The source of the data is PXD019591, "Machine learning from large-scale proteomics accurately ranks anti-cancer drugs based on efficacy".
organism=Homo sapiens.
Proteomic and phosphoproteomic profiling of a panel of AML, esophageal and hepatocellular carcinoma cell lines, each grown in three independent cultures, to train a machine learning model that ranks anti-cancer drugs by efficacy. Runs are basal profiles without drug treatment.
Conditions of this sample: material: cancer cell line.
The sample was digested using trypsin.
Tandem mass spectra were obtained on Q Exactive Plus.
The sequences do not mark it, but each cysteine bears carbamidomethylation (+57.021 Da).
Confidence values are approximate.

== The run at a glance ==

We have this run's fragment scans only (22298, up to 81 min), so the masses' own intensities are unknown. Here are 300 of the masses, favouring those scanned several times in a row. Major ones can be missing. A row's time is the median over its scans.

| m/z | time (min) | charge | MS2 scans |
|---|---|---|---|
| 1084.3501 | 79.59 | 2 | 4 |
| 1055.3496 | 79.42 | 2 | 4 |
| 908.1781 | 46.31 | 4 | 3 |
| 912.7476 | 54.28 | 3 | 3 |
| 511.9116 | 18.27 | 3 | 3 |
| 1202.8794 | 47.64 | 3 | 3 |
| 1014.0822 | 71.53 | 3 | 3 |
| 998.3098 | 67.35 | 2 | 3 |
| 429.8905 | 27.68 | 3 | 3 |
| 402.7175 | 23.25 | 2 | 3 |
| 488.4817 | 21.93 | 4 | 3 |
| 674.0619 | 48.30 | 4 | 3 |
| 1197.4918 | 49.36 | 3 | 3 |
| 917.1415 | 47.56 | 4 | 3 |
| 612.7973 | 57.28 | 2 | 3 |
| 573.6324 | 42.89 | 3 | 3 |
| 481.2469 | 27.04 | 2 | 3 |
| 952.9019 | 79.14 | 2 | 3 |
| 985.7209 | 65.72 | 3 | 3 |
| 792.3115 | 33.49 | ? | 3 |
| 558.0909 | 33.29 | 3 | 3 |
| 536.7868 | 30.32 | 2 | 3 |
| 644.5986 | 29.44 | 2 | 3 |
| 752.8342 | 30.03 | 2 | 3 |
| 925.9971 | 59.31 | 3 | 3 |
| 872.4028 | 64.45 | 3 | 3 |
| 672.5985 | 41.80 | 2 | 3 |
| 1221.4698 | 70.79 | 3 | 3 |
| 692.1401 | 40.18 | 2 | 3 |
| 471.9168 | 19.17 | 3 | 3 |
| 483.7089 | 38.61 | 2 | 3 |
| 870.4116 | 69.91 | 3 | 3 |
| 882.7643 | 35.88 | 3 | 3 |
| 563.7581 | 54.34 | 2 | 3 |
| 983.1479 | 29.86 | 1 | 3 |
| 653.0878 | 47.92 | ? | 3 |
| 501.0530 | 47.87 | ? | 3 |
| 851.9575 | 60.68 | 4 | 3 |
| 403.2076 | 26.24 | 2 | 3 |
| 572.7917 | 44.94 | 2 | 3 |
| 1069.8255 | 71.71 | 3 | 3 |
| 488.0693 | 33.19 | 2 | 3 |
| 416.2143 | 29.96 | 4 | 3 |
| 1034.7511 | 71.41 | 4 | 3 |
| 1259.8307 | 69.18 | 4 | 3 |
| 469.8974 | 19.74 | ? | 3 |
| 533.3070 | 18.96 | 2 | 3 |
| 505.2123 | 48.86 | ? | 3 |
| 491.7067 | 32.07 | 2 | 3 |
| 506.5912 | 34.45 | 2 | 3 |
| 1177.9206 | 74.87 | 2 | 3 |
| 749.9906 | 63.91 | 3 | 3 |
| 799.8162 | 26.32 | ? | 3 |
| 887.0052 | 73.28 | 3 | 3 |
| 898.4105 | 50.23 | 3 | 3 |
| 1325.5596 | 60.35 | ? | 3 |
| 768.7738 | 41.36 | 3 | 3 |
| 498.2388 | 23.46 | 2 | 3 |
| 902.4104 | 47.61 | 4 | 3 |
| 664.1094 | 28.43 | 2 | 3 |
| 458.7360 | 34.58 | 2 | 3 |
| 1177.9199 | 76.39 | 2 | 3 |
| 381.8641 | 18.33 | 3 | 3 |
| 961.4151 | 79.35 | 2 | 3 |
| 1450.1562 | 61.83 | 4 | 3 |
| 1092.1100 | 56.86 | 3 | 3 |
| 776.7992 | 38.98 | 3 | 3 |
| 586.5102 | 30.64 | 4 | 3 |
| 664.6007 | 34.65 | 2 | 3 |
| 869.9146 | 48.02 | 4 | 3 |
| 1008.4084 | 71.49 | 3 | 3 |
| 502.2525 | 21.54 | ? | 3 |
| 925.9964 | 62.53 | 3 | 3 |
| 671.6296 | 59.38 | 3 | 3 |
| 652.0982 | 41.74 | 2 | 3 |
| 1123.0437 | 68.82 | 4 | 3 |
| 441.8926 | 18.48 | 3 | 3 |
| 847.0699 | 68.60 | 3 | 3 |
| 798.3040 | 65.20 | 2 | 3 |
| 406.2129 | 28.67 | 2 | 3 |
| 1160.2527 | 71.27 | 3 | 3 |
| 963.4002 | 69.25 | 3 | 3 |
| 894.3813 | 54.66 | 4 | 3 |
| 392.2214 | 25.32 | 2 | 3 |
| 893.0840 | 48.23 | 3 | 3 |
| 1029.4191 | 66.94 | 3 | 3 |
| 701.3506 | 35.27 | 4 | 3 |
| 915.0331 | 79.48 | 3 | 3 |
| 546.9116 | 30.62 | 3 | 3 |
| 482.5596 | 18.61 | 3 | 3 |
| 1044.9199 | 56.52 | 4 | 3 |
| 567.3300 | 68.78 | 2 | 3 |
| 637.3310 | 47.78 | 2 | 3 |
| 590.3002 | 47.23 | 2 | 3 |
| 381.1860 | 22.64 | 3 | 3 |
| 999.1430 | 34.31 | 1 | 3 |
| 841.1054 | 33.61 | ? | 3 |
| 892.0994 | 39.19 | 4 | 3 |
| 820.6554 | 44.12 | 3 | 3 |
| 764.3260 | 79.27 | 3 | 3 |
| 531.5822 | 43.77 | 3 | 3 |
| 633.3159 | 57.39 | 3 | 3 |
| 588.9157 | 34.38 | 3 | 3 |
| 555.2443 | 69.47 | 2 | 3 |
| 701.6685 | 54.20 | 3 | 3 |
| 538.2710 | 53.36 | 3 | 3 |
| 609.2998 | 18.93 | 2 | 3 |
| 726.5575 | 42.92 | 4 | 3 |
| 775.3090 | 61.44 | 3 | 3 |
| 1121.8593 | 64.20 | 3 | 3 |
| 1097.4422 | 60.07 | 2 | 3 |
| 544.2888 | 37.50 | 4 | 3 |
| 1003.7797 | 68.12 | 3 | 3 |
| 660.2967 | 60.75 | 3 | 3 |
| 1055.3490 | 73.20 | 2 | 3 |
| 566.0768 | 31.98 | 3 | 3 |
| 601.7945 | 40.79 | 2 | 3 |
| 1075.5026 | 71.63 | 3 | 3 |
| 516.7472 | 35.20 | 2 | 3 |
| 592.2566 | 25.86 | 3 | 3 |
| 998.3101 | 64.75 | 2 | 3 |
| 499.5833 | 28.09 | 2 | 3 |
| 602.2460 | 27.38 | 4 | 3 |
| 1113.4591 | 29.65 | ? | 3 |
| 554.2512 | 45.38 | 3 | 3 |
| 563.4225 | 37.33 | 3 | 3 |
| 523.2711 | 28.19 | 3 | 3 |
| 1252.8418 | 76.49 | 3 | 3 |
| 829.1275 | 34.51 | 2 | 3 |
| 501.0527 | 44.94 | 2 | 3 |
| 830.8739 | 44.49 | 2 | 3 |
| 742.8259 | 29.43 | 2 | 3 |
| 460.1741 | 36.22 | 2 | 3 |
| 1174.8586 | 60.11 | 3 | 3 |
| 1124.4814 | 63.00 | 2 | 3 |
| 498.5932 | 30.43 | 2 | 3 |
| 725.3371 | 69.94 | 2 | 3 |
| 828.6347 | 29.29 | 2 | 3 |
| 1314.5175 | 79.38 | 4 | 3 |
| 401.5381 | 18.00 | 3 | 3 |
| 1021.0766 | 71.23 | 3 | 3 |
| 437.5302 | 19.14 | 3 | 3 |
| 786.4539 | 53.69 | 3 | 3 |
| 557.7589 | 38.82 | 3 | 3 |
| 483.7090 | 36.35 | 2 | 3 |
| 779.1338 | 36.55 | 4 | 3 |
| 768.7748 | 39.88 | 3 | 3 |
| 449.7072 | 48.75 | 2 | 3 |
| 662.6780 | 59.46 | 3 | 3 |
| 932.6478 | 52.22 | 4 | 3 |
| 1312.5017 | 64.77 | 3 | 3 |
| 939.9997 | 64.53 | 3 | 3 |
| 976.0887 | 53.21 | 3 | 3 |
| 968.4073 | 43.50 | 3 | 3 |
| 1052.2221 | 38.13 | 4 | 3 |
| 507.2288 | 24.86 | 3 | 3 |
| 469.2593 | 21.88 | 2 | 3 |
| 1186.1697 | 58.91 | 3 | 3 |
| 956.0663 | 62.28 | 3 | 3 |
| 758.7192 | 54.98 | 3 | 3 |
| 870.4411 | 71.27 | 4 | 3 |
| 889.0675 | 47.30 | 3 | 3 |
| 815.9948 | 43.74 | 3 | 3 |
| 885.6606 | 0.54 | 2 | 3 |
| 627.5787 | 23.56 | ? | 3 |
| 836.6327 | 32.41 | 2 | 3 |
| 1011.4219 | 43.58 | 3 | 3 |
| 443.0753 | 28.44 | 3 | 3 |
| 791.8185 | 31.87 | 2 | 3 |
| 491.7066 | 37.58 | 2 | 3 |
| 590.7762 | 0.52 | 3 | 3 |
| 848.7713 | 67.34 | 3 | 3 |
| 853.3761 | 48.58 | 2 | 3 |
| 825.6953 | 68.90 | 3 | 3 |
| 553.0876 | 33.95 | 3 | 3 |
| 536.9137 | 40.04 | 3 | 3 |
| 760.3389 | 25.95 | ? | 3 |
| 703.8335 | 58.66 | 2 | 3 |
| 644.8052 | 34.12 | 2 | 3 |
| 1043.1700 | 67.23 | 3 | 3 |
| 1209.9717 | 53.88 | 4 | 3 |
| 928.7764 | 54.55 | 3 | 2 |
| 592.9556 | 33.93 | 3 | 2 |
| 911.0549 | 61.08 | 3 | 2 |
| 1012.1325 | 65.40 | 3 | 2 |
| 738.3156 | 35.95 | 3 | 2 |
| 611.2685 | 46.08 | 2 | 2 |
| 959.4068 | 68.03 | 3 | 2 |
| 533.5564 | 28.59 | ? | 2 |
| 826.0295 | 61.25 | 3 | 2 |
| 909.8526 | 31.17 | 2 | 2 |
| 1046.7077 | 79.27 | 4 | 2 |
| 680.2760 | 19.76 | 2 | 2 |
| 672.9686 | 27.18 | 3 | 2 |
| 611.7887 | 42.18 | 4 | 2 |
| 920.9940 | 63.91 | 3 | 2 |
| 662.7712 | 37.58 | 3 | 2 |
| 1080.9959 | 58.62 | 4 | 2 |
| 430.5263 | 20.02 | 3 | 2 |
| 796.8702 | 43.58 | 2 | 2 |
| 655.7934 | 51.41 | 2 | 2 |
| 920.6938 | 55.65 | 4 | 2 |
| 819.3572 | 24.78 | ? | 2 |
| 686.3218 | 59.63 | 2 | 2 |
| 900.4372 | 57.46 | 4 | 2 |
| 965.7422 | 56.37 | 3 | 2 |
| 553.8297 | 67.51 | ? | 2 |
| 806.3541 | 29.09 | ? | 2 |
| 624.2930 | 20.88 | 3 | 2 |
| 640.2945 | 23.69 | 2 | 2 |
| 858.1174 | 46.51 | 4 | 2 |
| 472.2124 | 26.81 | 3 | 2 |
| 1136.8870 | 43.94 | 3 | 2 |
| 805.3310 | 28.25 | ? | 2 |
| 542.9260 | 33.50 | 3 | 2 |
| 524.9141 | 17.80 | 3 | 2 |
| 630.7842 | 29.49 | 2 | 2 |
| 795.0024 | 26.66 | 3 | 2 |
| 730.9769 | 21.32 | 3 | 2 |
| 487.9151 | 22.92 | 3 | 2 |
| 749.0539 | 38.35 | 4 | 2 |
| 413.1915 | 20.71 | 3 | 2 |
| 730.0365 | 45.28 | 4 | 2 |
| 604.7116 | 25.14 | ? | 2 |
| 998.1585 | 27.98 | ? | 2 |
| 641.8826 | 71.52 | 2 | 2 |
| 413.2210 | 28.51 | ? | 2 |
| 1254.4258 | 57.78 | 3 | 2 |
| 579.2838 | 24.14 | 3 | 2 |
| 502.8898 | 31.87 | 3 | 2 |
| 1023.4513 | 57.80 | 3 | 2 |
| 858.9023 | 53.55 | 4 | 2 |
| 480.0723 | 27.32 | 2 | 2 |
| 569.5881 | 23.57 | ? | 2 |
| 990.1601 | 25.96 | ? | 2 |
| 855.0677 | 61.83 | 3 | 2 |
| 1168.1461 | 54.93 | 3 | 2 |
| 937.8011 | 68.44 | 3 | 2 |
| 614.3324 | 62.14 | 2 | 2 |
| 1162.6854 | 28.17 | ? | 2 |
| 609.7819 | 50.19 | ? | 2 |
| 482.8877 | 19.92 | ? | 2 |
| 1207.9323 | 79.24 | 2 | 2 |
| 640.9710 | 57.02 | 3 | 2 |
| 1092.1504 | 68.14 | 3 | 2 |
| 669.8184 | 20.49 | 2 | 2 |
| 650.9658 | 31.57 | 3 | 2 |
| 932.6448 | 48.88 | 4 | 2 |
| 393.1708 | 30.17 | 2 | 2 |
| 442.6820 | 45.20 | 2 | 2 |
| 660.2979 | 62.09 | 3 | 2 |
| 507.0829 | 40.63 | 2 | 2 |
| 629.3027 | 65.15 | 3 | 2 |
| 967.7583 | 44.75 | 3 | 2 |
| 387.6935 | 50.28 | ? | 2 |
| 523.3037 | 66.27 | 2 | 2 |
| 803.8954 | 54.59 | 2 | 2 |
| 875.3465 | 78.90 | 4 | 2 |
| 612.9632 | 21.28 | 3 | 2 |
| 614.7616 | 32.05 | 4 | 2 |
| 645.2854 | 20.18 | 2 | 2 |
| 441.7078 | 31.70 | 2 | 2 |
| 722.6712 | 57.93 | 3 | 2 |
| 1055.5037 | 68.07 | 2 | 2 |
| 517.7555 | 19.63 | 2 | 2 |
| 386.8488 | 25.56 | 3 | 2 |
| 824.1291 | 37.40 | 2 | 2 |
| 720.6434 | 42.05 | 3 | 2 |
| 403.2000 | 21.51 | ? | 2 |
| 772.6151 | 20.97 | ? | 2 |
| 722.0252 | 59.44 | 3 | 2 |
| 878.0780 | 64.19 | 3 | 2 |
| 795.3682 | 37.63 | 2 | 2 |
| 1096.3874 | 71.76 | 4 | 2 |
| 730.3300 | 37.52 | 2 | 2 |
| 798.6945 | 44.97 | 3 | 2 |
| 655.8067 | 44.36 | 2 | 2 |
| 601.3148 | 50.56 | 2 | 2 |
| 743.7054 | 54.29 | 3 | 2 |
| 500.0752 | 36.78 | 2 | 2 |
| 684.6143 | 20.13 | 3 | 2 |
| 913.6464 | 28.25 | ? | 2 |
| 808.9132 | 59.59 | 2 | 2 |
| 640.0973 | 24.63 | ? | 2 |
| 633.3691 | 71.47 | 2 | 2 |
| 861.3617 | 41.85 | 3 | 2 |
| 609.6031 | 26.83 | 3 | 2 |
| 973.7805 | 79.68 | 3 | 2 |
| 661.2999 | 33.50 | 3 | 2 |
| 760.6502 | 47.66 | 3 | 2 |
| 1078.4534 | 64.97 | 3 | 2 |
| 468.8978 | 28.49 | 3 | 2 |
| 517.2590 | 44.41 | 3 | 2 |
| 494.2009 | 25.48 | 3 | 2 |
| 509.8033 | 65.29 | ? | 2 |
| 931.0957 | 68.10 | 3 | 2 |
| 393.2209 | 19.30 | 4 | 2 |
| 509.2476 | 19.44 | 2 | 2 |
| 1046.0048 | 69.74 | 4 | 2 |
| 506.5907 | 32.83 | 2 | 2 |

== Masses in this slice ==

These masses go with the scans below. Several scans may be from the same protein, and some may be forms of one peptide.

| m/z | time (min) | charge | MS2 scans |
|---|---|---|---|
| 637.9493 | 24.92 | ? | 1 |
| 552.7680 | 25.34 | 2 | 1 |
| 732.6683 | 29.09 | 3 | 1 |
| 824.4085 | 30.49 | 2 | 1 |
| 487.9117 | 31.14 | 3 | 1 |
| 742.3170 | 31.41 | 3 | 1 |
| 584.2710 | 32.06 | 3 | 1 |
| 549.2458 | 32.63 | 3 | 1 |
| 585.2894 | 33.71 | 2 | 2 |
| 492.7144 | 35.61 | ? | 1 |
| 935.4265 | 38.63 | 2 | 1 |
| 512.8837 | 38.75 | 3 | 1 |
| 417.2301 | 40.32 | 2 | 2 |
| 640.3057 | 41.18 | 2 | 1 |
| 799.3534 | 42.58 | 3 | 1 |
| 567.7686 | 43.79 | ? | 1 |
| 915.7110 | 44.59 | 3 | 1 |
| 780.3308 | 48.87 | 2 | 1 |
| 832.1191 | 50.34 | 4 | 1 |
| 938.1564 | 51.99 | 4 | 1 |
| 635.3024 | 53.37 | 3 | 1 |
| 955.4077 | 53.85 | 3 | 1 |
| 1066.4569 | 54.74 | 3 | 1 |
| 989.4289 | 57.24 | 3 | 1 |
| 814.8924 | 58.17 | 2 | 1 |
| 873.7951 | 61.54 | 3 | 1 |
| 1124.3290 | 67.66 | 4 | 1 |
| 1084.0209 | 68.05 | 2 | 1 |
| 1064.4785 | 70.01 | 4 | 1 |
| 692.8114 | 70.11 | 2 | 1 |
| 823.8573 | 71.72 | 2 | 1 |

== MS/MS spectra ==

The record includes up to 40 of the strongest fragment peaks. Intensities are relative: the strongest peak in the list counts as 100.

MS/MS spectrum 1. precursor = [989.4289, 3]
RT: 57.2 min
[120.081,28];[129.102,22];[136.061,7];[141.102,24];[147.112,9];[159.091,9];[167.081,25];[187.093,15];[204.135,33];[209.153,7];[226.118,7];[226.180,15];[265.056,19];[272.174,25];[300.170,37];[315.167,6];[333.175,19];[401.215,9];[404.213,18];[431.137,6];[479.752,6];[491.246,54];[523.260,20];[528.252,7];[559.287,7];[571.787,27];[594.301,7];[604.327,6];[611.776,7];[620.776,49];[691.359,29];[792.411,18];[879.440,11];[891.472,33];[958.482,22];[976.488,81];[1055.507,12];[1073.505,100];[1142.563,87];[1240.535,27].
Shortlist:
  LWTSASDQQMTEFSNPS[+79.9663]PSTSISAEGK - confident
Fragment matches: 120.08 is imm(F), 129.10 is y1-H2O, 147.11 is y1, 159.09 is imm(W), 204.14 is y2, 265.06 is int. PS[+79.9663], 272.17 is a2, 300.17 is b2, 315.17 is y3-H2O, 333.18 is y3, 401.22 is b3, 404.21 is y4, 479.75 is y10-H2O(2+), 491.25 is y5, 523.26 is y11-H3PO4(2+), 559.29 is b5, 571.79 is y12-H3PO4(2+), 604.33 is y6, 611.78 is y12-H2O(2+), 620.78 is y12(2+), 691.36 is y7, 792.41 is y8, 879.44 is y9, 958.48 is y10-H2O, 976.49 is y10, 1142.56 is y12-H3PO4, 1240.54 is y12

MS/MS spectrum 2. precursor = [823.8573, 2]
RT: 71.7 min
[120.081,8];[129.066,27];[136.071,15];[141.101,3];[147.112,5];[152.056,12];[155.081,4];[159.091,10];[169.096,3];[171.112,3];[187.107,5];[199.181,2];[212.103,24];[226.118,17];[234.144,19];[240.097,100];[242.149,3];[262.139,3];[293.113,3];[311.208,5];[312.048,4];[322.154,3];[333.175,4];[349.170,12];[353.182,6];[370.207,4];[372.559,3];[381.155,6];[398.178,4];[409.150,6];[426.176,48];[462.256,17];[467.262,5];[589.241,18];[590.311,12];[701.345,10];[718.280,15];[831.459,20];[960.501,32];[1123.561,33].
Shortlist:
  [+42.0106]-S[+79.9663]QWYELQQLDSK - confident
Fragment matches: 147.11 is y1, 159.09 is imm(W), 234.14 is y2, 240.10 is b2-H3PO4, 242.15 is int. LQ, 293.11 is int. YE, 349.17 is y3, 370.21 is int. LQQ, 426.18 is b3-H3PO4, 462.26 is y4, 589.24 is b4-H3PO4, 590.31 is y5, 701.35 is y6-NH3, 718.28 is b5-H3PO4, 831.46 is y7, 960.50 is y8, 1123.56 is y9

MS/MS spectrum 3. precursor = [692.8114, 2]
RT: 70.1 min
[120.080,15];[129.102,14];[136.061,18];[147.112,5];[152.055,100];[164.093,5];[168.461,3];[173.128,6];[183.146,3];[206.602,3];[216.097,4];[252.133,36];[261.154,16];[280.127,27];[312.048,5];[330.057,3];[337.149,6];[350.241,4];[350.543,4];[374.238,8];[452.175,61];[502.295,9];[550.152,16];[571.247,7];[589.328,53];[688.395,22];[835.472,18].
Shortlist:
  [-17.0265]-QS[+79.9663]VGDFVSGALNK - confident
Fragment matches: 120.08 is imm(F), 129.10 is y1-H2O, 147.11 is y1, 216.10 is int. SGA, 261.15 is y2, 280.13 is b3-H3PO4, 337.15 is b4-H3PO4, 374.24 is y3, 452.18 is b5-H3PO4, 502.30 is y5, 550.15 is b5, 589.33 is y6, 688.40 is y7

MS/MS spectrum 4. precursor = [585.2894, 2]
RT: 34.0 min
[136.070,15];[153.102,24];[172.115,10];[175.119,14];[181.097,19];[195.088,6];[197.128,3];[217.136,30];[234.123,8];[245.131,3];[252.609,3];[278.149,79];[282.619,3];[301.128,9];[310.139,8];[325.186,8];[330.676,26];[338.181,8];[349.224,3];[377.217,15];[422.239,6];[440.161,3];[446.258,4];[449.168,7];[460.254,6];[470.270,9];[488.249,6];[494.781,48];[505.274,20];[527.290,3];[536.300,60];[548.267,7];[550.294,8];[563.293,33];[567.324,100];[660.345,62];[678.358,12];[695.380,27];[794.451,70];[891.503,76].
Shortlist:
  T[+79.9663]PPVQPPPTR - confident
Fragment matches: 175.12 is y1, 181.10 is b2-H3PO4, 197.13 is int. PV, 278.15 is b3-H3PO4, 325.19 is int. PVQ, 377.22 is b4-H3PO4, 422.24 is int. PPVQ, 446.26 is y8(2+), 470.27 is y4, 494.78 is y9(2+), 505.27 is b5-H3PO4, 536.30 is precursor-H3PO4(2+), 550.29 is y5-NH3, 567.32 is y5, 678.36 is y6-NH3, 695.38 is y6, 794.45 is y7, 891.50 is y8

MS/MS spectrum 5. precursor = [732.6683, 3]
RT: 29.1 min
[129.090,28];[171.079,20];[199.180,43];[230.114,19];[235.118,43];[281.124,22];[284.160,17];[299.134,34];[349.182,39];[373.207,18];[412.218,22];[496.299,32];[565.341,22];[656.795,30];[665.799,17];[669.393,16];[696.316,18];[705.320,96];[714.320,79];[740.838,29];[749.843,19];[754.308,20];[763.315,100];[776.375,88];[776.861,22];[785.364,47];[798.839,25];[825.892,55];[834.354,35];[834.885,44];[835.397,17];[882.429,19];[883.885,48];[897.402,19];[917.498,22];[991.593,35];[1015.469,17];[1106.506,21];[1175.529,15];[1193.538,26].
Shortlist:
  GATSLVAAPHSSSSS[+79.9663]PSKDSSR - likely
  GATSLVAAPHSSSS[+79.9663]SPSKDSSR - unlikely
  GATSLVAAPHSSS[+79.9663]SSPSKDSSR - unlikely
Fragment matches under the best match: 230.11 is b3, 235.12 is int. PH, 299.13 is b4-H2O, 349.18 is y3, 373.21 is int. ATSL, 412.22 is b5-H2O, 665.80 is y13-H3PO4(2+), 714.32 is y14-H3PO4(2+), 749.84 is y15-H3PO4(2+), 754.31 is y14-H2O(2+), 763.32 is y14(2+), 785.36 is y16-H3PO4(2+), 798.84 is y15(2+), 834.35 is y16(2+), 883.89 is y17(2+), 1106.51 is y11-H3PO4, 1193.54 is y12-H3PO4

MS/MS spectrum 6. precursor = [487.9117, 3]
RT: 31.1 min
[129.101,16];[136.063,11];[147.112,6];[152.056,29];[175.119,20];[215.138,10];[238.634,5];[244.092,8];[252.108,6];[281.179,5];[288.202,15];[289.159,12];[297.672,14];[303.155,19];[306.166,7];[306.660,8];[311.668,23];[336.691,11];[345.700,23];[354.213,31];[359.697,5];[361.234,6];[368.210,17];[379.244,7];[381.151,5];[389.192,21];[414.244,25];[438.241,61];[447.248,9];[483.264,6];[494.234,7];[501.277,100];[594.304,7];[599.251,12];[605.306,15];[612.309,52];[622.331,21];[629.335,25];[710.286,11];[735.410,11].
Shortlist:
  KLHNELQSGS[+79.9663]LR - confident
Fragment matches: 175.12 is y1, 238.63 is b4-NH3(2+), 244.09 is int. NE, 252.11 is int. HN, 288.20 is y2, 303.16 is b5-NH3(2+), 311.67 is b5(2+), 359.70 is b6-NH3(2+), 361.23 is b3-H2O, 368.21 is b6(2+), 379.24 is b3, 381.15 is int. HNE, 414.24 is y4-H3PO4, 494.23 is int. LHNE, 501.28 is y5-H3PO4, 599.25 is y5, 605.31 is b5-NH3, 622.33 is b5, 629.34 is y6-H3PO4, 710.29 is y6-NH3, 735.41 is b6

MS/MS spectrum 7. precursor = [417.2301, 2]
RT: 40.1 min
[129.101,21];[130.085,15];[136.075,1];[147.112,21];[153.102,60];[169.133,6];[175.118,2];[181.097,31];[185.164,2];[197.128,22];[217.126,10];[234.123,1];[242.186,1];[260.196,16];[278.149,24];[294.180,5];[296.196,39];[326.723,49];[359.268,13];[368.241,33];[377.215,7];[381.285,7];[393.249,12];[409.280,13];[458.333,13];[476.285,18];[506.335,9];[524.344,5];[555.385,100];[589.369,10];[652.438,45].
Shortlist:
  T[+79.9663]PPVVIK - confident
Fragment matches: 129.10 is y1-H2O, 130.09 is y1-NH3, 147.11 is y1, 169.13 is int. PV-CO, 181.10 is b2-H3PO4, 197.13 is int. PV, 242.19 is y2-H2O, 260.20 is y2, 278.15 is b3-H3PO4, 294.18 is int. PPV, 296.20 is int. PVV, 326.72 is y6(2+), 359.27 is y3, 368.24 is precursor-H3PO4(2+), 377.22 is b4-H3PO4, 393.25 is int. PPVV, 409.28 is int. PVVI, 458.33 is y4, 476.29 is b5-H3PO4, 506.34 is int. PPVVI, 555.39 is y5, 589.37 is b6-H3PO4, 652.44 is y6

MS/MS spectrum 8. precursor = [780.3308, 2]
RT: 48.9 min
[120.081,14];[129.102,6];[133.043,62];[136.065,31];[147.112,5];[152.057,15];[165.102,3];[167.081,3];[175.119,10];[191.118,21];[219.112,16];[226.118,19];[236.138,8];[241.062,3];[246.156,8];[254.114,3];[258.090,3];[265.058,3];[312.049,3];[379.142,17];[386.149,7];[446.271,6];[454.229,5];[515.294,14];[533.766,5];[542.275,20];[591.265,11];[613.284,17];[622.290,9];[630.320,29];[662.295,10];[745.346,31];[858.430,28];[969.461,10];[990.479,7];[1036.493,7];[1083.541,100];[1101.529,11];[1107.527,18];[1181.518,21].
Shortlist:
  AFCPQLDDS[+79.9663]TVAR - probable
Fragment matches: 120.08 is imm(F), 133.04 is imm(C(cam)), 175.12 is y1, 191.12 is a2, 219.11 is b2, 226.12 is int. PQ, 246.16 is y2, 258.09 is int. CP, 379.14 is b3, 386.15 is int. CPQ, 446.27 is y4, 454.23 is int. PQLD, 515.29 is y5-H3PO4, 542.28 is y10-H3PO4(2+), 591.27 is y10(2+), 622.29 is y11-H3PO4(2+), 630.32 is y6-H3PO4, 745.35 is y7-H3PO4, 858.43 is y8-H3PO4, 1083.54 is y10-H3PO4, 1181.52 is y10

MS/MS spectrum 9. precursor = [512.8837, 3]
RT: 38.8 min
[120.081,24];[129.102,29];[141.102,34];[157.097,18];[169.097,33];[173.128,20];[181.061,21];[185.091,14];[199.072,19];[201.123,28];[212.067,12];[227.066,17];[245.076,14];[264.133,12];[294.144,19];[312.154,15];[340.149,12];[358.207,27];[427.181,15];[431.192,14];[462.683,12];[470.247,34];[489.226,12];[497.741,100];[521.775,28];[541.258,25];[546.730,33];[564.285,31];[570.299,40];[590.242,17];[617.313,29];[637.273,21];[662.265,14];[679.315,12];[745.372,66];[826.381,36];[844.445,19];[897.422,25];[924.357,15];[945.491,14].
Shortlist:
  EDLSPAFDHS[+79.9663]PNK - confident
Fragment matches: 120.08 is imm(F), 129.10 is y1-H2O, 141.10 is int. PA-CO, 157.10 is int. SP-CO, 169.10 is int. PA, 173.13 is int. LS-CO, 185.09 is int. SP, 201.12 is int. LS, 227.07 is b2-H2O, 245.08 is b2, 340.15 is b3-H2O, 358.21 is y3, 427.18 is b4-H2O, 431.19 is int. PAFD, 462.68 is y7(2+), 497.74 is y9-H3PO4(2+), 541.26 is y10-H3PO4(2+), 546.73 is y9(2+), 564.29 is y5-H3PO4, 590.24 is y10(2+), 662.27 is y5, 679.32 is y6-H3PO4, 826.38 is y7-H3PO4, 897.42 is y8-H3PO4, 924.36 is y7

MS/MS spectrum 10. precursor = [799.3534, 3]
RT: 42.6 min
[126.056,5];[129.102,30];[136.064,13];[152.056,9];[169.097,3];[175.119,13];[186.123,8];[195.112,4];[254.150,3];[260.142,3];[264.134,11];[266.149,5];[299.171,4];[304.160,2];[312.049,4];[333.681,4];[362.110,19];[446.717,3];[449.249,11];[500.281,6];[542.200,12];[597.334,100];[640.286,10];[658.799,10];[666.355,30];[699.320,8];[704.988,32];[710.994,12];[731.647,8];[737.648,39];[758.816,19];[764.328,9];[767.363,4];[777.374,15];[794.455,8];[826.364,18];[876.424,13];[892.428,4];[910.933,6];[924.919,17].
Shortlist:
  GKPPS[+79.9663]PTPWSGSNMKS[+79.9663]PPVER - probable
Fragment matches: 169.10 is b2-NH3, 175.12 is y1, 186.12 is b2, 195.11 is int. PP, 260.14 is int. MK, 266.15 is b3-NH3, 299.17 is y5(2+), 304.16 is y2, 333.68 is y6-H3PO4(2+), 362.11 is int. PPS[+79.9663], 446.72 is y7(2+), 449.25 is b5-H3PO4, 500.28 is y4, 597.33 is y5, 666.36 is y6-H3PO4, 737.65 is y19(3+), 764.33 is y6, 777.37 is y14-H3PO4(2+), 794.46 is y7-H3PO4, 826.36 is y14(2+), 876.42 is y16-H3PO4(2+), 892.43 is y7

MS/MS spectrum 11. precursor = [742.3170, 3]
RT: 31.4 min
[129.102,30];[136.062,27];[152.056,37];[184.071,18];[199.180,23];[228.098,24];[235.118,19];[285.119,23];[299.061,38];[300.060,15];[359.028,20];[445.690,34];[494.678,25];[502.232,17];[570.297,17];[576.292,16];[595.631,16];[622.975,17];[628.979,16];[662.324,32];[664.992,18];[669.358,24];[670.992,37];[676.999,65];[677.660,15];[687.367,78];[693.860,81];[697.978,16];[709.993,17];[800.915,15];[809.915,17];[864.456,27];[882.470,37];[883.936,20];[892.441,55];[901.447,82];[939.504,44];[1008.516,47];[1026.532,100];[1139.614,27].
Shortlist:
  S[+79.9663]GTGSGGST[+79.9663]PHISGPGPGRPSSK - unlikely
  S[+79.9663]GTGS[+79.9663]GGSTPHISGPGPGRPSSK - unlikely
  S[+79.9663]GTGSGGS[+79.9663]TPHISGPGPGRPSSK - unlikely
  SGT[+79.9663]GSGGST[+79.9663]PHISGPGPGRPSSK - unlikely
Fragment matches under the best match: 129.10 is y1-H2O, 228.10 is b3-H3PO4, 235.12 is int. PH, 285.12 is b4-H3PO4, 494.68 is b11-H3PO4(2+), 687.37 is y14(2+), 800.92 is y17-H3PO4(2+), 882.47 is y9, 901.45 is y20-H3PO4(2+), 939.50 is y10, 1008.52 is y11-H2O, 1026.53 is y11, 1139.61 is y12

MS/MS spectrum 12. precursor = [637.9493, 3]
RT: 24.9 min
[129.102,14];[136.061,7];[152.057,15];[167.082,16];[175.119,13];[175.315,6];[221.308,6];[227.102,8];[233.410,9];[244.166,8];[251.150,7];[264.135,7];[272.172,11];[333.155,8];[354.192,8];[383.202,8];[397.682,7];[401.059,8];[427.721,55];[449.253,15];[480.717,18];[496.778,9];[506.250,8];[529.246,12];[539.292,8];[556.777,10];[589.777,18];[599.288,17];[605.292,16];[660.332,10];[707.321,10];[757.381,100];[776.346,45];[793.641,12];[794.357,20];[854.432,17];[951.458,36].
Shortlist:
  RPDHSGGSPS[+79.9663]PPTSEPAR - probable
Fragment matches: 175.12 is y1, 227.10 is int. EP, 397.68 is b8(2+), 427.72 is y8(2+), 480.72 is b10-H3PO4(2+), 506.25 is b4, 529.25 is b11-H3PO4(2+), 605.29 is precursor-H3PO4(3+), 660.33 is y6, 707.32 is b7, 757.38 is y7, 776.35 is b8-H2O, 794.36 is b8, 854.43 is y8

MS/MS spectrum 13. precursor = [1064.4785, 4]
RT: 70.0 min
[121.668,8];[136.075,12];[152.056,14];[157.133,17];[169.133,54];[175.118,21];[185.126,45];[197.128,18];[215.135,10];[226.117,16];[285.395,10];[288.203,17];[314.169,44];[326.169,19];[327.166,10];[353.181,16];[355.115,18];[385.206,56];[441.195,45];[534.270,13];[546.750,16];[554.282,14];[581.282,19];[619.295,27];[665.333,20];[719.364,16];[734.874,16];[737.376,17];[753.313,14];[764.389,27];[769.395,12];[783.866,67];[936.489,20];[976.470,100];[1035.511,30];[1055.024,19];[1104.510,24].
Shortlist:
  LAEAPSPAPTPS[+79.9663]PT[+79.9663]PVEDLGPQTSTSPGRLS[+79.9663]PDFAEELR - unlikely
  LAEAPSPAPT[+79.9663]PS[+79.9663]PTPVEDLGPQTSTSPGRLS[+79.9663]PDFAEELR - unlikely
  LAEAPS[+79.9663]PAPTPS[+79.9663]PTPVEDLGPQTSTSPGRLS[+79.9663]PDFAEELR - unlikely
  LAEAPSPAPT[+79.9663]PSPT[+79.9663]PVEDLGPQTSTSPGRLS[+79.9663]PDFAEELR - unlikely
Fragment matches under the best match: 157.13 is a2, 169.13 is int. PV-CO, 175.12 is y1, 185.13 is b2, 197.13 is int. PV, 226.12 is int. PQ, 288.20 is y2, 314.17 is b3, 326.17 is int. PVE, 327.17 is int. PQT, 353.18 is int. APSP, 385.21 is b4, 441.20 is int. PVED, 554.28 is int. PVEDL, 719.36 is b8-H2O, 734.87 is y13-H3PO4(2+), 737.38 is b8, 764.39 is y6, 783.87 is y13(2+), 976.47 is y8, 1035.51 is y19-H3PO4(2+)

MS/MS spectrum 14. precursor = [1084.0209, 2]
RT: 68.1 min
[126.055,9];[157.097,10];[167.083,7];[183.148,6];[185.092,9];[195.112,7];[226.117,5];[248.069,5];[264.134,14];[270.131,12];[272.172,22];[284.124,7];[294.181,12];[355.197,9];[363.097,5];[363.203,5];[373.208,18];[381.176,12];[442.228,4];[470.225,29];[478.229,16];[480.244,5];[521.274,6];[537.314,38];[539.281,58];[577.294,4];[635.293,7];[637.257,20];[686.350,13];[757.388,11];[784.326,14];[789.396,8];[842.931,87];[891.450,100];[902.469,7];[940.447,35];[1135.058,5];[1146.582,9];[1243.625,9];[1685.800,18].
Shortlist:
  LSSPPPADVSTFLAFPS[+79.9663]PEK - probable
Fragment matches: 157.10 is int. SP-CO, 167.08 is int. SP-H2O, 185.09 is int. SP, 195.11 is int. PP, 284.12 is int. PAD, 355.20 is y3-H2O, 363.20 is int. PPPA, 373.21 is y3, 381.18 is int. PPAD, 442.23 is y4-H3PO4, 470.23 is int. PADVS, 478.23 is int. PPPAD, 480.24 is int. PPADV, 539.28 is y5-H3PO4, 577.29 is int. PPPADV, 637.26 is y5, 686.35 is y6-H3PO4, 757.39 is y7-H3PO4, 784.33 is y6, 842.93 is y16-H3PO4(2+), 891.45 is y17-H3PO4(2+), 940.45 is y17(2+)

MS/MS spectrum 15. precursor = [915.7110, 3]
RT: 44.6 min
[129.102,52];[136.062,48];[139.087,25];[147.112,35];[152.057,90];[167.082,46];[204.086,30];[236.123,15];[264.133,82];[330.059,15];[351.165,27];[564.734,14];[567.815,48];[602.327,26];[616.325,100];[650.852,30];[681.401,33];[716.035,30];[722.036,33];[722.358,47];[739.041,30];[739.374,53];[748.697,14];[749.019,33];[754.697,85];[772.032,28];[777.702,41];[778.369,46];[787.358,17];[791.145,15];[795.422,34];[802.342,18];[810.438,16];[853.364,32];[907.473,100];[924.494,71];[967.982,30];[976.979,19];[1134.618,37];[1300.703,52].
Shortlist:
  MSS[+79.9663]PPSS[+79.9663]PQKCPS[+79.9663]PINEHNGLIK - unlikely
  MS[+79.9663]S[+79.9663]PPSSPQKCPS[+79.9663]PINEHNGLIK - unlikely
  MS[+79.9663]SPPSS[+79.9663]PQKCPS[+79.9663]PINEHNGLIK - unlikely
  MSS[+79.9663]PPS[+79.9663]SPQKCPS[+79.9663]PINEHNGLIK - unlikely
Fragment matches under the best match: 129.10 is y1-H2O, 147.11 is y1, 567.82 is y10(2+), 602.33 is y11-H3PO4(2+), 650.85 is y12-H3PO4(2+), 681.40 is y6, 810.44 is y7, 907.47 is y8-NH3, 924.49 is y8, 1134.62 is y10, 1300.70 is y12-H3PO4

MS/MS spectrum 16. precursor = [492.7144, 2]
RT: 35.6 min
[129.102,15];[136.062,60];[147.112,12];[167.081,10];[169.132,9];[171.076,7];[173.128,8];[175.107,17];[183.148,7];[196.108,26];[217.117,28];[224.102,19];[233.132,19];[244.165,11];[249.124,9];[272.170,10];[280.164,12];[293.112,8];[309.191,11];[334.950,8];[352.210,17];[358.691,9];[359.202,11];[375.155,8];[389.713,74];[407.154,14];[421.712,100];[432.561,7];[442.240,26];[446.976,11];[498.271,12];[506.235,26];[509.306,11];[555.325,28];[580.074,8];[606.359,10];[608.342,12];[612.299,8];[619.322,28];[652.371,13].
Shortlist:
  TS[+79.9663]PIM[+15.9949]SPR - likely
  T[+79.9663]SPIM[+15.9949]SPR - unlikely
Fragment matches under the best match: 171.08 is b2-H3PO4, 272.17 is y2, 358.69 is y6(2+), 359.20 is y3, 442.24 is y4-CH4SO, 506.24 is y4, 555.33 is y5-CH4SO, 619.32 is y5, 652.37 is y6-CH4SO

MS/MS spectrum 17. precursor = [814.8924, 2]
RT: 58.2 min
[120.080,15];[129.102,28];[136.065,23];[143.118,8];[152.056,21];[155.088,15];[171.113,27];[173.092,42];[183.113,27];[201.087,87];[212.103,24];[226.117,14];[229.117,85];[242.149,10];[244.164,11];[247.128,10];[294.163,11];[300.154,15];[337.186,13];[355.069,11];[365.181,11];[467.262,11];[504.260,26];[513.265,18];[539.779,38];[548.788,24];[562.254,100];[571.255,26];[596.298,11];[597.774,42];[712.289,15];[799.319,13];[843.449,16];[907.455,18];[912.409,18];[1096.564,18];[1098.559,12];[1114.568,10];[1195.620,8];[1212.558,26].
Shortlist:
  KSSS[+79.9663]LESLQTAVAEV - possible
  KSS[+79.9663]SLESLQTAVAEV - unlikely
  KS[+79.9663]SSLESLQTAVAEV - unlikely
Fragment matches under the best match: 229.12 is y2-H2O, 242.15 is int. AVA, 247.13 is y2, 300.15 is y3-H2O, 562.25 is b10-H2O(2+), 571.26 is b10(2+), 597.77 is b11-H2O(2+), 712.29 is b6, 799.32 is b7, 912.41 is b8, 1114.57 is b11-H3PO4, 1212.56 is b11

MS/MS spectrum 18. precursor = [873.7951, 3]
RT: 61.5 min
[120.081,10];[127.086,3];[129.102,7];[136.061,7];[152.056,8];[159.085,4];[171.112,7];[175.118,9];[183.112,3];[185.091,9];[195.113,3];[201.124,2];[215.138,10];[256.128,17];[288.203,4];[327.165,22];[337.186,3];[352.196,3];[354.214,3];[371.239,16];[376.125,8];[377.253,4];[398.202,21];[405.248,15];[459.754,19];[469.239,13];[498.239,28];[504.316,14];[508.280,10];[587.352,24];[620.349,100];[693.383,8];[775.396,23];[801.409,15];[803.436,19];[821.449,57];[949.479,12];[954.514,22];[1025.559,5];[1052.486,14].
Shortlist:
  TPPAAAALGAPPPLVTAAGPPT[+79.9663]PPGPPR - probable
Fragment matches: 171.11 is a2, 175.12 is y1, 183.11 is int. VT-H2O, 195.11 is int. PP, 201.12 is int. VT, 337.19 is int. PPAA, 352.20 is y3-NH3, 376.13 is int. PPT[+79.9663], 405.25 is int. PPPL, 498.24 is y9(2+), 504.32 is int. PPPLV, 620.35 is y6, 693.38 is b8, 803.44 is b10-H2O, 821.45 is b10, 954.51 is y10-H3PO4, 1025.56 is y11-H3PO4, 1052.49 is y10

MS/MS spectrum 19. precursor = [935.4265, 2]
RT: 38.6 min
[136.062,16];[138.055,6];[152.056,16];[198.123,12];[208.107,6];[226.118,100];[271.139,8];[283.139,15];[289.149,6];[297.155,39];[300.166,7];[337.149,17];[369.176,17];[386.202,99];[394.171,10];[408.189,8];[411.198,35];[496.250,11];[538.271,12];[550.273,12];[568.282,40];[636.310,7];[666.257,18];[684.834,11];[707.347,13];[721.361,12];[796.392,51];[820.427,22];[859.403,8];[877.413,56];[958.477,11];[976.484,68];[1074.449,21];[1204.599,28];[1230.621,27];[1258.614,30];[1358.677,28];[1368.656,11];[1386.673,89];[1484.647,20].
Shortlist:
  SS[+79.9663]PSARPPDVPGQQPQAA - possible
  S[+79.9663]SPSARPPDVPGQQPQAA - unlikely
  SSPS[+79.9663]ARPPDVPGQQPQAA - unlikely
Fragment matches under the best match: 198.12 is int. QP-CO, 226.12 is int. QP, 271.14 is y3-H2O, 283.14 is int. PGQ, 289.15 is y3, 297.16 is int. PQA, 369.18 is y4-NH3, 386.20 is y4, 411.20 is int. PGQQ, 568.28 is b6-H3PO4, 636.31 is int. PGQQPQ, 666.26 is b6, 796.39 is y8, 877.41 is b9-H3PO4, 976.48 is b10-H3PO4, 1074.45 is b10, 1204.60 is y12, 1258.61 is b13-H3PO4, 1386.67 is b14-H3PO4, 1484.65 is b14

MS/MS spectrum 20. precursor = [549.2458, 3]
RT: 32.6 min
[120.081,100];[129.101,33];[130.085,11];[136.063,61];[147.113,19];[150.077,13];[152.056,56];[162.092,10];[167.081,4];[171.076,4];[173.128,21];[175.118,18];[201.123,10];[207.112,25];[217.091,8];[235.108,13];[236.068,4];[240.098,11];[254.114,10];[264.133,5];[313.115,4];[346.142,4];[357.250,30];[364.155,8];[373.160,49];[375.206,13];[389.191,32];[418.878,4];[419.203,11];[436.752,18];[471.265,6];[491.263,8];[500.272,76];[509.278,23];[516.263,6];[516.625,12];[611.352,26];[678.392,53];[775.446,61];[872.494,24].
Shortlist:
  FSEQDS[+79.9663]PPPSHPLK - confident
Fragment matches: 120.08 is imm(F), 129.10 is y1-H2O, 130.09 is y1-NH3, 147.11 is y1, 207.11 is a2, 235.11 is b2, 346.14 is b3-H2O, 357.25 is y3, 364.16 is b3, 419.20 is int. PPSH, 436.75 is y8(2+), 471.27 is y9-H3PO4(2+), 678.39 is y6, 775.45 is y7, 872.49 is y8

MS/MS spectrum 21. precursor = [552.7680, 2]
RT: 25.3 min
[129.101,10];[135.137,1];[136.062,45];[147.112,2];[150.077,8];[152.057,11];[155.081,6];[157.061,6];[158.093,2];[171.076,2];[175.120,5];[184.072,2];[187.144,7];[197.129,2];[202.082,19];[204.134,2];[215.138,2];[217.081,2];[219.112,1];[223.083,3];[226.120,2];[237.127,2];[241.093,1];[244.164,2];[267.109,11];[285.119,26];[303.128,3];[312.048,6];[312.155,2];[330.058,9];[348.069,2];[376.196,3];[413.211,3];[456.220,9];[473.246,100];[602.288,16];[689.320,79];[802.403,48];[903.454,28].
Shortlist:
  [+43.0058]-SATTTPSGSPR - probable
Fragment matches: 158.09 is y1-NH3, 175.12 is y1, 184.07 is b2-H2O, 202.08 is b2, 285.12 is b3-H2O, 303.13 is b3, 602.29 is b6, 689.32 is b7, 802.40 is y8, 903.45 is y9

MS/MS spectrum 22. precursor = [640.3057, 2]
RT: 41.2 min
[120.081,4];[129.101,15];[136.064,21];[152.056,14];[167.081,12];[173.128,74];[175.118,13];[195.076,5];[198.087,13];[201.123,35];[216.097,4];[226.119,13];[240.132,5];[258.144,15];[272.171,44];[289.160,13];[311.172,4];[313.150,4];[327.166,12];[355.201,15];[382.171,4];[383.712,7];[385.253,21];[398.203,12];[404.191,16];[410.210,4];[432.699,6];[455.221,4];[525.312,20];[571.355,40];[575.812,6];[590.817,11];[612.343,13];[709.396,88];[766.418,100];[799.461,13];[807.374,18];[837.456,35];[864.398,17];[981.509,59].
Shortlist:
  SLGSAGPSGT[+79.9663]LPR - likely
  SLGSAGPS[+79.9663]GTLPR - unlikely
Fragment matches under the best match: 173.13 is a2, 175.12 is y1, 198.09 is int. GSA-H2O, 201.12 is b2, 216.10 is int. GSA, 226.12 is int. AGP, 240.13 is b3-H2O, 258.14 is b3, 272.17 is y2, 313.15 is int. SAGP, 327.17 is b4-H2O, 355.20 is y7-H3PO4(2+), 383.71 is y8-H3PO4(2+), 385.25 is y3, 398.20 is b5-H2O, 404.19 is y7(2+), 432.70 is y8(2+), 455.22 is b6-H2O, 525.31 is y5-H3PO4, 612.34 is y6-H3PO4, 709.40 is y7-H3PO4, 766.42 is y8-H3PO4, 807.37 is y7, 837.46 is y9-H3PO4, 864.40 is y8, 981.51 is y11-H3PO4

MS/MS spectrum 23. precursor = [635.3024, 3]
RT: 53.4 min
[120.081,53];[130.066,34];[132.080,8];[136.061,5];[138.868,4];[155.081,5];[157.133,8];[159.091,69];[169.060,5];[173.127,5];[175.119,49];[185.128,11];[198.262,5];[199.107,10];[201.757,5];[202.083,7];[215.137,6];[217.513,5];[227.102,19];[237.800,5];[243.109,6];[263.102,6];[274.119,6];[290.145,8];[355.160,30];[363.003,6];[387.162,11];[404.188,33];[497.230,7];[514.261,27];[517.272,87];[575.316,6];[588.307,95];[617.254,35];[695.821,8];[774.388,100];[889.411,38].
Shortlist:
  LASNQPEQFDWAINDR - confident
Fragment matches: 120.08 is imm(F), 157.13 is a2, 159.09 is imm(W), 175.12 is y1, 185.13 is b2, 199.11 is int. PE-CO, 202.08 is int. SN, 227.10 is int. PE, 243.11 is int. NQ, 263.10 is int. FD, 290.15 is y2, 355.16 is int. QPE, 387.16 is y3-NH3, 404.19 is y3, 497.23 is b5-NH3, 514.26 is b5, 517.27 is y4, 588.31 is y5, 617.25 is int. PEQFD, 695.82 is y11(2+), 774.39 is y6, 889.41 is y7

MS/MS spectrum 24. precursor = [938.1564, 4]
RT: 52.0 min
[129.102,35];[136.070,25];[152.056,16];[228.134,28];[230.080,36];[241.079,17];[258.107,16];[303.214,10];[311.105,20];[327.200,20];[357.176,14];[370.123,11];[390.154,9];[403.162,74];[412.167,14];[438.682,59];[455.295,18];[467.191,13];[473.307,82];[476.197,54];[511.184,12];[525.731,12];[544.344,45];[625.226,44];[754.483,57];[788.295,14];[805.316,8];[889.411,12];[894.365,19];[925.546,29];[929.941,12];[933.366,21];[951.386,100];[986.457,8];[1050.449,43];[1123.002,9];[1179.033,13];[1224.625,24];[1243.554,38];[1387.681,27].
Shortlist:
  YM[+15.9949]AENPTAGVVQEEEEDNLEYDS[+79.9663]DGNPIAPTKK - probable
Fragment matches: 129.10 is y1-H2O, 228.13 is int. VQ, 258.11 is int. QE, 311.11 is b2, 327.20 is int. VVQ, 357.18 is int. VQE, 455.30 is y4-H2O, 473.31 is y4, 511.18 is b4, 544.34 is y5, 625.23 is b5, 754.48 is y7, 805.32 is b7-H2O, 894.37 is b8, 925.55 is y9, 929.94 is y17-H3PO4(2+), 933.37 is b9-H2O, 951.39 is b9, 986.46 is b10-CH4SO, 1050.45 is b10, 1224.63 is y12-H3PO4, 1387.68 is y13-H3PO4

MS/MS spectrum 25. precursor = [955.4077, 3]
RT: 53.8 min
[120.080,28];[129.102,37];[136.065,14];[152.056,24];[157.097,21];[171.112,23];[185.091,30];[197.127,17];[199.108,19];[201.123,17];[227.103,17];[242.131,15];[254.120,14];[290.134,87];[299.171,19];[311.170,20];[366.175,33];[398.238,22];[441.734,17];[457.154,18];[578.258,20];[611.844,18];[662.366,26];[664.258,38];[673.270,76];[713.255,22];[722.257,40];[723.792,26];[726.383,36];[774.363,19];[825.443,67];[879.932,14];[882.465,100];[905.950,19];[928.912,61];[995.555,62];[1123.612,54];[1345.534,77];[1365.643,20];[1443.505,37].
Shortlist:
  KASNPVEVGIQVTPEDDDCLS[+79.9663]TSS[+79.9663]R - unlikely
  KASNPVEVGIQVTPEDDDCLS[+79.9663]TS[+79.9663]SR - unlikely
  KASNPVEVGIQVTPEDDDCLS[+79.9663]T[+79.9663]SSR - unlikely
  KASNPVEVGIQVTPEDDDCLST[+79.9663]S[+79.9663]SR - unlikely
Fragment matches under the best match: 129.10 is int. VG-CO, 157.10 is int. VG, 171.11 is int. GI, 197.13 is int. PV, 199.11 is int. TP, 201.12 is int. VT, 227.10 is int. PE, 299.17 is b6(2+), 311.17 is int. NPV, 398.24 is int. VGIQ, 441.73 is b9(2+), 457.15 is int. PEDD, 611.84 is b12(2+), 662.37 is b13(2+), 722.26 is y12-H3PO4(2+), 726.38 is b7, 825.44 is b8, 882.47 is b9, 995.56 is b10, 1123.61 is b11, 1345.53 is b24(2+), 1443.51 is y12-H3PO4

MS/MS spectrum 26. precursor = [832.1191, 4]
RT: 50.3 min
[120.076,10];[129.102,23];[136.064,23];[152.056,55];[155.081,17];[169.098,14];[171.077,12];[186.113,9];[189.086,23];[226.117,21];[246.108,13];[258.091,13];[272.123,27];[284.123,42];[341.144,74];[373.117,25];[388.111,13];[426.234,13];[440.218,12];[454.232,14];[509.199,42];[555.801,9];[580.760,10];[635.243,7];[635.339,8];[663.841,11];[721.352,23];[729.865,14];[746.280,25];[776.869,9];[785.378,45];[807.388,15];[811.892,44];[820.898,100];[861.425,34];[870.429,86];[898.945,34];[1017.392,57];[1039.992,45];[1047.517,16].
Shortlist:
  KYTELPHGAISEDQAVGPADIPCDSTGQTST[+79.9663] - possible
  KYTELPHGAISEDQAVGPADIPCDSTGQTS[+79.9663]T - unlikely
  KYTELPHGAISEDQAVGPADIPCDSTGQT[+79.9663]ST - unlikely
Fragment matches under the best match: 155.08 is int. GP, 169.10 is int. PA, 189.09 is y2-H3PO4, 226.12 is int. GPA, 246.11 is int. STG, 258.09 is int. PC, 284.12 is int. PAD, 341.14 is int. GPAD, 373.12 is int. PCD, 388.11 is y3, 555.80 is b10(2+), 635.34 is b5, 663.84 is b12(2+), 721.35 is b13(2+), 776.87 is b14-NH3(2+), 785.38 is b14(2+), 811.89 is b15-H2O(2+), 820.90 is b15(2+), 861.43 is b16-H2O(2+), 870.43 is b16(2+), 898.95 is b17(2+)

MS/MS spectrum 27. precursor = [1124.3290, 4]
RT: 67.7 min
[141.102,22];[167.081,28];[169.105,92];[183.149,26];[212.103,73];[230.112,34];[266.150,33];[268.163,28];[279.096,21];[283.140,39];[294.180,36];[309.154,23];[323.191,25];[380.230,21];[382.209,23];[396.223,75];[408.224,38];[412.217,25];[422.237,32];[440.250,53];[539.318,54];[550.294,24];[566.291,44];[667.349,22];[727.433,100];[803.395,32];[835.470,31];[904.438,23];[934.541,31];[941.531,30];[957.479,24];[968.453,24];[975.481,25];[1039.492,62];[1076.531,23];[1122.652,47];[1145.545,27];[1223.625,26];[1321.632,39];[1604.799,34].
Shortlist: unassigned

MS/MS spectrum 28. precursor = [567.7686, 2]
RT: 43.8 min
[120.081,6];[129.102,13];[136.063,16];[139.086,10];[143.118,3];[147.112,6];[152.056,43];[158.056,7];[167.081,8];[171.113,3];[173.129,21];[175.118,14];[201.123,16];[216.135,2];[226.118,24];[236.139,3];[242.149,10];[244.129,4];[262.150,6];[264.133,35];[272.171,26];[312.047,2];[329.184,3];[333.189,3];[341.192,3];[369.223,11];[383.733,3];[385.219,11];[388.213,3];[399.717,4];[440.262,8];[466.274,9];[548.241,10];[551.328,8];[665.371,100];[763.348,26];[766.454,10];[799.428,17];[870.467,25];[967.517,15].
Shortlist:
  S[+79.9663]PASSGKAPPR - confident
Fragment matches: 167.08 is b2-H3PO4, 175.12 is y1, 272.17 is y2, 369.22 is y3, 440.26 is y4, 551.33 is y5-NH3, 799.43 is y8, 870.47 is y9, 967.52 is y10

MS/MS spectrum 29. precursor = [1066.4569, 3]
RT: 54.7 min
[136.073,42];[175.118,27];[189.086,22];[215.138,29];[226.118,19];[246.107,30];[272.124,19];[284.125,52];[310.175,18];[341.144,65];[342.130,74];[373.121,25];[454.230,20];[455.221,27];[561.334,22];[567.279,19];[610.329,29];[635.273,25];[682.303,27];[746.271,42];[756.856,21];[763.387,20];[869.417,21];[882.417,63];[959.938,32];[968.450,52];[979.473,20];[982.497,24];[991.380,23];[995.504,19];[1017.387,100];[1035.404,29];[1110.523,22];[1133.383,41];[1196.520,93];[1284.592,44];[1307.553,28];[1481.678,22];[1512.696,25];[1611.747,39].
Shortlist:
  YTELPHGAISEDQAVGPADIPCDS[+79.9663]TGQTST - unlikely
  YTELPHGAISEDQAVGPADIPCDSTGQTS[+79.9663]T - unlikely
  YTELPHGAISEDQAVGPADIPCDST[+79.9663]GQTST - unlikely
  YTELPHGAISEDQAVGPADIPCDSTGQT[+79.9663]ST - unlikely
Fragment matches under the best match: 136.07 is imm(Y), 189.09 is y2-H2O, 756.86 is b14(2+), 869.42 is b8, 982.50 is b9, 1035.40 is y10-H3PO4, 1133.38 is y10, 1512.70 is b14, 1611.75 is b15

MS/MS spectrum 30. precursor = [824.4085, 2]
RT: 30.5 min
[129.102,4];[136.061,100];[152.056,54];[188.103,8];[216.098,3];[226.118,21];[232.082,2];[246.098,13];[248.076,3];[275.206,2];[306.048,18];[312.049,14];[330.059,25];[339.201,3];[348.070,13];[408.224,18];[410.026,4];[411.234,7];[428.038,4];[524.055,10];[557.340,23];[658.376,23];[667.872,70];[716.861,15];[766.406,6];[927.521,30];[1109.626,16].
Shortlist:
  NTPQLS[+79.9663]PATTPANKK - probable
Fragment matches: 129.10 is y1-H2O, 188.10 is a2, 216.10 is b2, 275.21 is y2, 339.20 is int. PQL, 411.23 is int. PANK, 557.34 is y5, 658.38 is y6, 667.87 is y13-H3PO4(2+), 716.86 is y13(2+), 927.52 is y9, 1109.63 is y11-H3PO4

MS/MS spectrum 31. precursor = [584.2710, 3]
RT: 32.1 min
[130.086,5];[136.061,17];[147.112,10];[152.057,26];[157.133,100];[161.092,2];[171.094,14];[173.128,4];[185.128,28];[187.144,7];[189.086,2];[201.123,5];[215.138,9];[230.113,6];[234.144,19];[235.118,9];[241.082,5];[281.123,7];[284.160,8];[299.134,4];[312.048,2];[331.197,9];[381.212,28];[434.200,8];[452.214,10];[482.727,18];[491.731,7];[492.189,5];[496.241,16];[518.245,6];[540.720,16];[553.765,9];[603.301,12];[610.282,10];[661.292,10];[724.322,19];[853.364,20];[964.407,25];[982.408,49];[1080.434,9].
Shortlist:
  GATSLVAAPHSSSSS[+79.9663]PSK - unlikely
  GATSLVAAPHSS[+79.9663]SSSPSK - unlikely
  GATSLVAAPHS[+79.9663]SSSSPSK - unlikely
  GATSLVAAPHSSS[+79.9663]SSPSK - unlikely
Fragment matches under the best match: 130.09 is y1-NH3, 147.11 is y1, 230.11 is b3, 234.14 is y2, 299.13 is b4-H2O, 331.20 is y3, 491.73 is y10-H3PO4(2+), 492.19 is y9(2+), 540.72 is y10(2+), 661.29 is y13(2+), 1080.43 is y10

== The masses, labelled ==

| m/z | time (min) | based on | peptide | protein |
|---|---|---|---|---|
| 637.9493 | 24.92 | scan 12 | RPDHSGGSPS[+79.9663]PPTSEPAR | SNIP1 |
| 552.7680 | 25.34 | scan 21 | [+43.0058]-SATTTPSGSPR | AAK1 |
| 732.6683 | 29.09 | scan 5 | GATSLVAAPHSSSSS[+79.9663]PSKDSSR (site uncertain) | GAPVD1 |
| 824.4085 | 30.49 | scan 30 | NTPQLS[+79.9663]PATTPANKK | GAPVD1 |
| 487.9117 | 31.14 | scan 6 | KLHNELQSGS[+79.9663]LR | RRP12 |
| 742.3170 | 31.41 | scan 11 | S[+79.9663]GTGSGGST[+79.9663]PHISGPGPGRPSSK (only a guess) | BCL11A, if the peptide is right |
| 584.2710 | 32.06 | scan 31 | GATSLVAAPHSSSSS[+79.9663]PSK (only a guess) | GAPVD1, if the peptide is right |
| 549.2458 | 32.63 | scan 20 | FSEQDS[+79.9663]PPPSHPLK | USP20 |
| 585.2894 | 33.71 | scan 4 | T[+79.9663]PPVQPPPTR | CCDC61 |
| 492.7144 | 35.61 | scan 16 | TS[+79.9663]PIM[+15.9949]SPR (site uncertain) | NFATC2 |
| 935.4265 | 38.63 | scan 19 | SS[+79.9663]PSARPPDVPGQQPQAA (site uncertain) | ZFP91 |
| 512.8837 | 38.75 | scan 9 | EDLSPAFDHS[+79.9663]PNK | PTPN2 |
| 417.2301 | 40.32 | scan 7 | T[+79.9663]PPVVIK | SYAP1 |
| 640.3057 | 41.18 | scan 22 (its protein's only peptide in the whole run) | SLGSAGPSGT[+79.9663]LPR (site uncertain) | PPP1R13L (rests on one peptide) |
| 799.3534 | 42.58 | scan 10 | GKPPS[+79.9663]PTPWSGSNMKS[+79.9663]PPVER | CCDC61 |
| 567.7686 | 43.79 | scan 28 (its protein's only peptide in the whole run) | S[+79.9663]PASSGKAPPR | CBARP (rests on one peptide) |
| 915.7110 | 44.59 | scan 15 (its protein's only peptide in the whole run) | MSS[+79.9663]PPSS[+79.9663]PQKCPS[+79.9663]PINEHNGLIK (only a guess) | FNDC3A, if the peptide is right (rests on one peptide) |
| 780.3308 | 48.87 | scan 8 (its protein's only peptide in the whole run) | AFCPQLDDS[+79.9663]TVAR | RETREG3 (rests on one peptide) |
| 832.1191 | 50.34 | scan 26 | KYTELPHGAISEDQAVGPADIPCDSTGQTST[+79.9663] (site uncertain) | DCTPP1 |
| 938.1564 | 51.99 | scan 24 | YM[+15.9949]AENPTAGVVQEEEEDNLEYDS[+79.9663]DGNPIAPTKK | DDX42 |
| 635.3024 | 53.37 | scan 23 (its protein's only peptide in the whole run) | LASNQPEQFDWAINDR | ATAD3A (rests on one peptide) |
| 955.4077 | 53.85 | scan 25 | KASNPVEVGIQVTPEDDDCLS[+79.9663]TSS[+79.9663]R (only a guess) | BCL11A, if the peptide is right |
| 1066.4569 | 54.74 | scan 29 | YTELPHGAISEDQAVGPADIPCDS[+79.9663]TGQTST (only a guess) | DCTPP1, if the peptide is right |
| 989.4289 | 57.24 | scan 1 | LWTSASDQQMTEFSNPS[+79.9663]PSTSISAEGK | NDC1 |
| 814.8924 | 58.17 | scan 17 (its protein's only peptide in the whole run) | KSSS[+79.9663]LESLQTAVAEV (site uncertain) | PARD3 (or a close relative) (rests on one peptide) |
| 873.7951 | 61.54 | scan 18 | TPPAAAALGAPPPLVTAAGPPT[+79.9663]PPGPPR | FBRSL1 |
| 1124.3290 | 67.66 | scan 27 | unassigned | - |
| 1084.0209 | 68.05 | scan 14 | LSSPPPADVSTFLAFPS[+79.9663]PEK | RANGAP1 |
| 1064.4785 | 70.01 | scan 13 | LAEAPSPAPTPS[+79.9663]PT[+79.9663]PVEDLGPQTSTSPGRLS[+79.9663]PDFAEELR (only a guess) | a variant or close relative of SCRIB, if the peptide is right |
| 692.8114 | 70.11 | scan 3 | [-17.0265]-QS[+79.9663]VGDFVSGALNK | ARHGAP11A |
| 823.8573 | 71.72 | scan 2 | [+42.0106]-S[+79.9663]QWYELQQLDSK | STAT1 |

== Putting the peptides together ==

- Scans 4 and 10: 2 peptides of Centrosomal protein CCDC61 (CCDC61, Q9Y6R9). These scans cover residues 285-294 and 443-463 of its 512 residues.
- Scans 5 and 30: 2 peptides of GTPase-activating protein and VPS9 domain-containing protein 1 (GAPVD1, Q14C86). These scans cover residues 461-475 and 936-957 of its 1478 residues. Scan 31 may belong here too.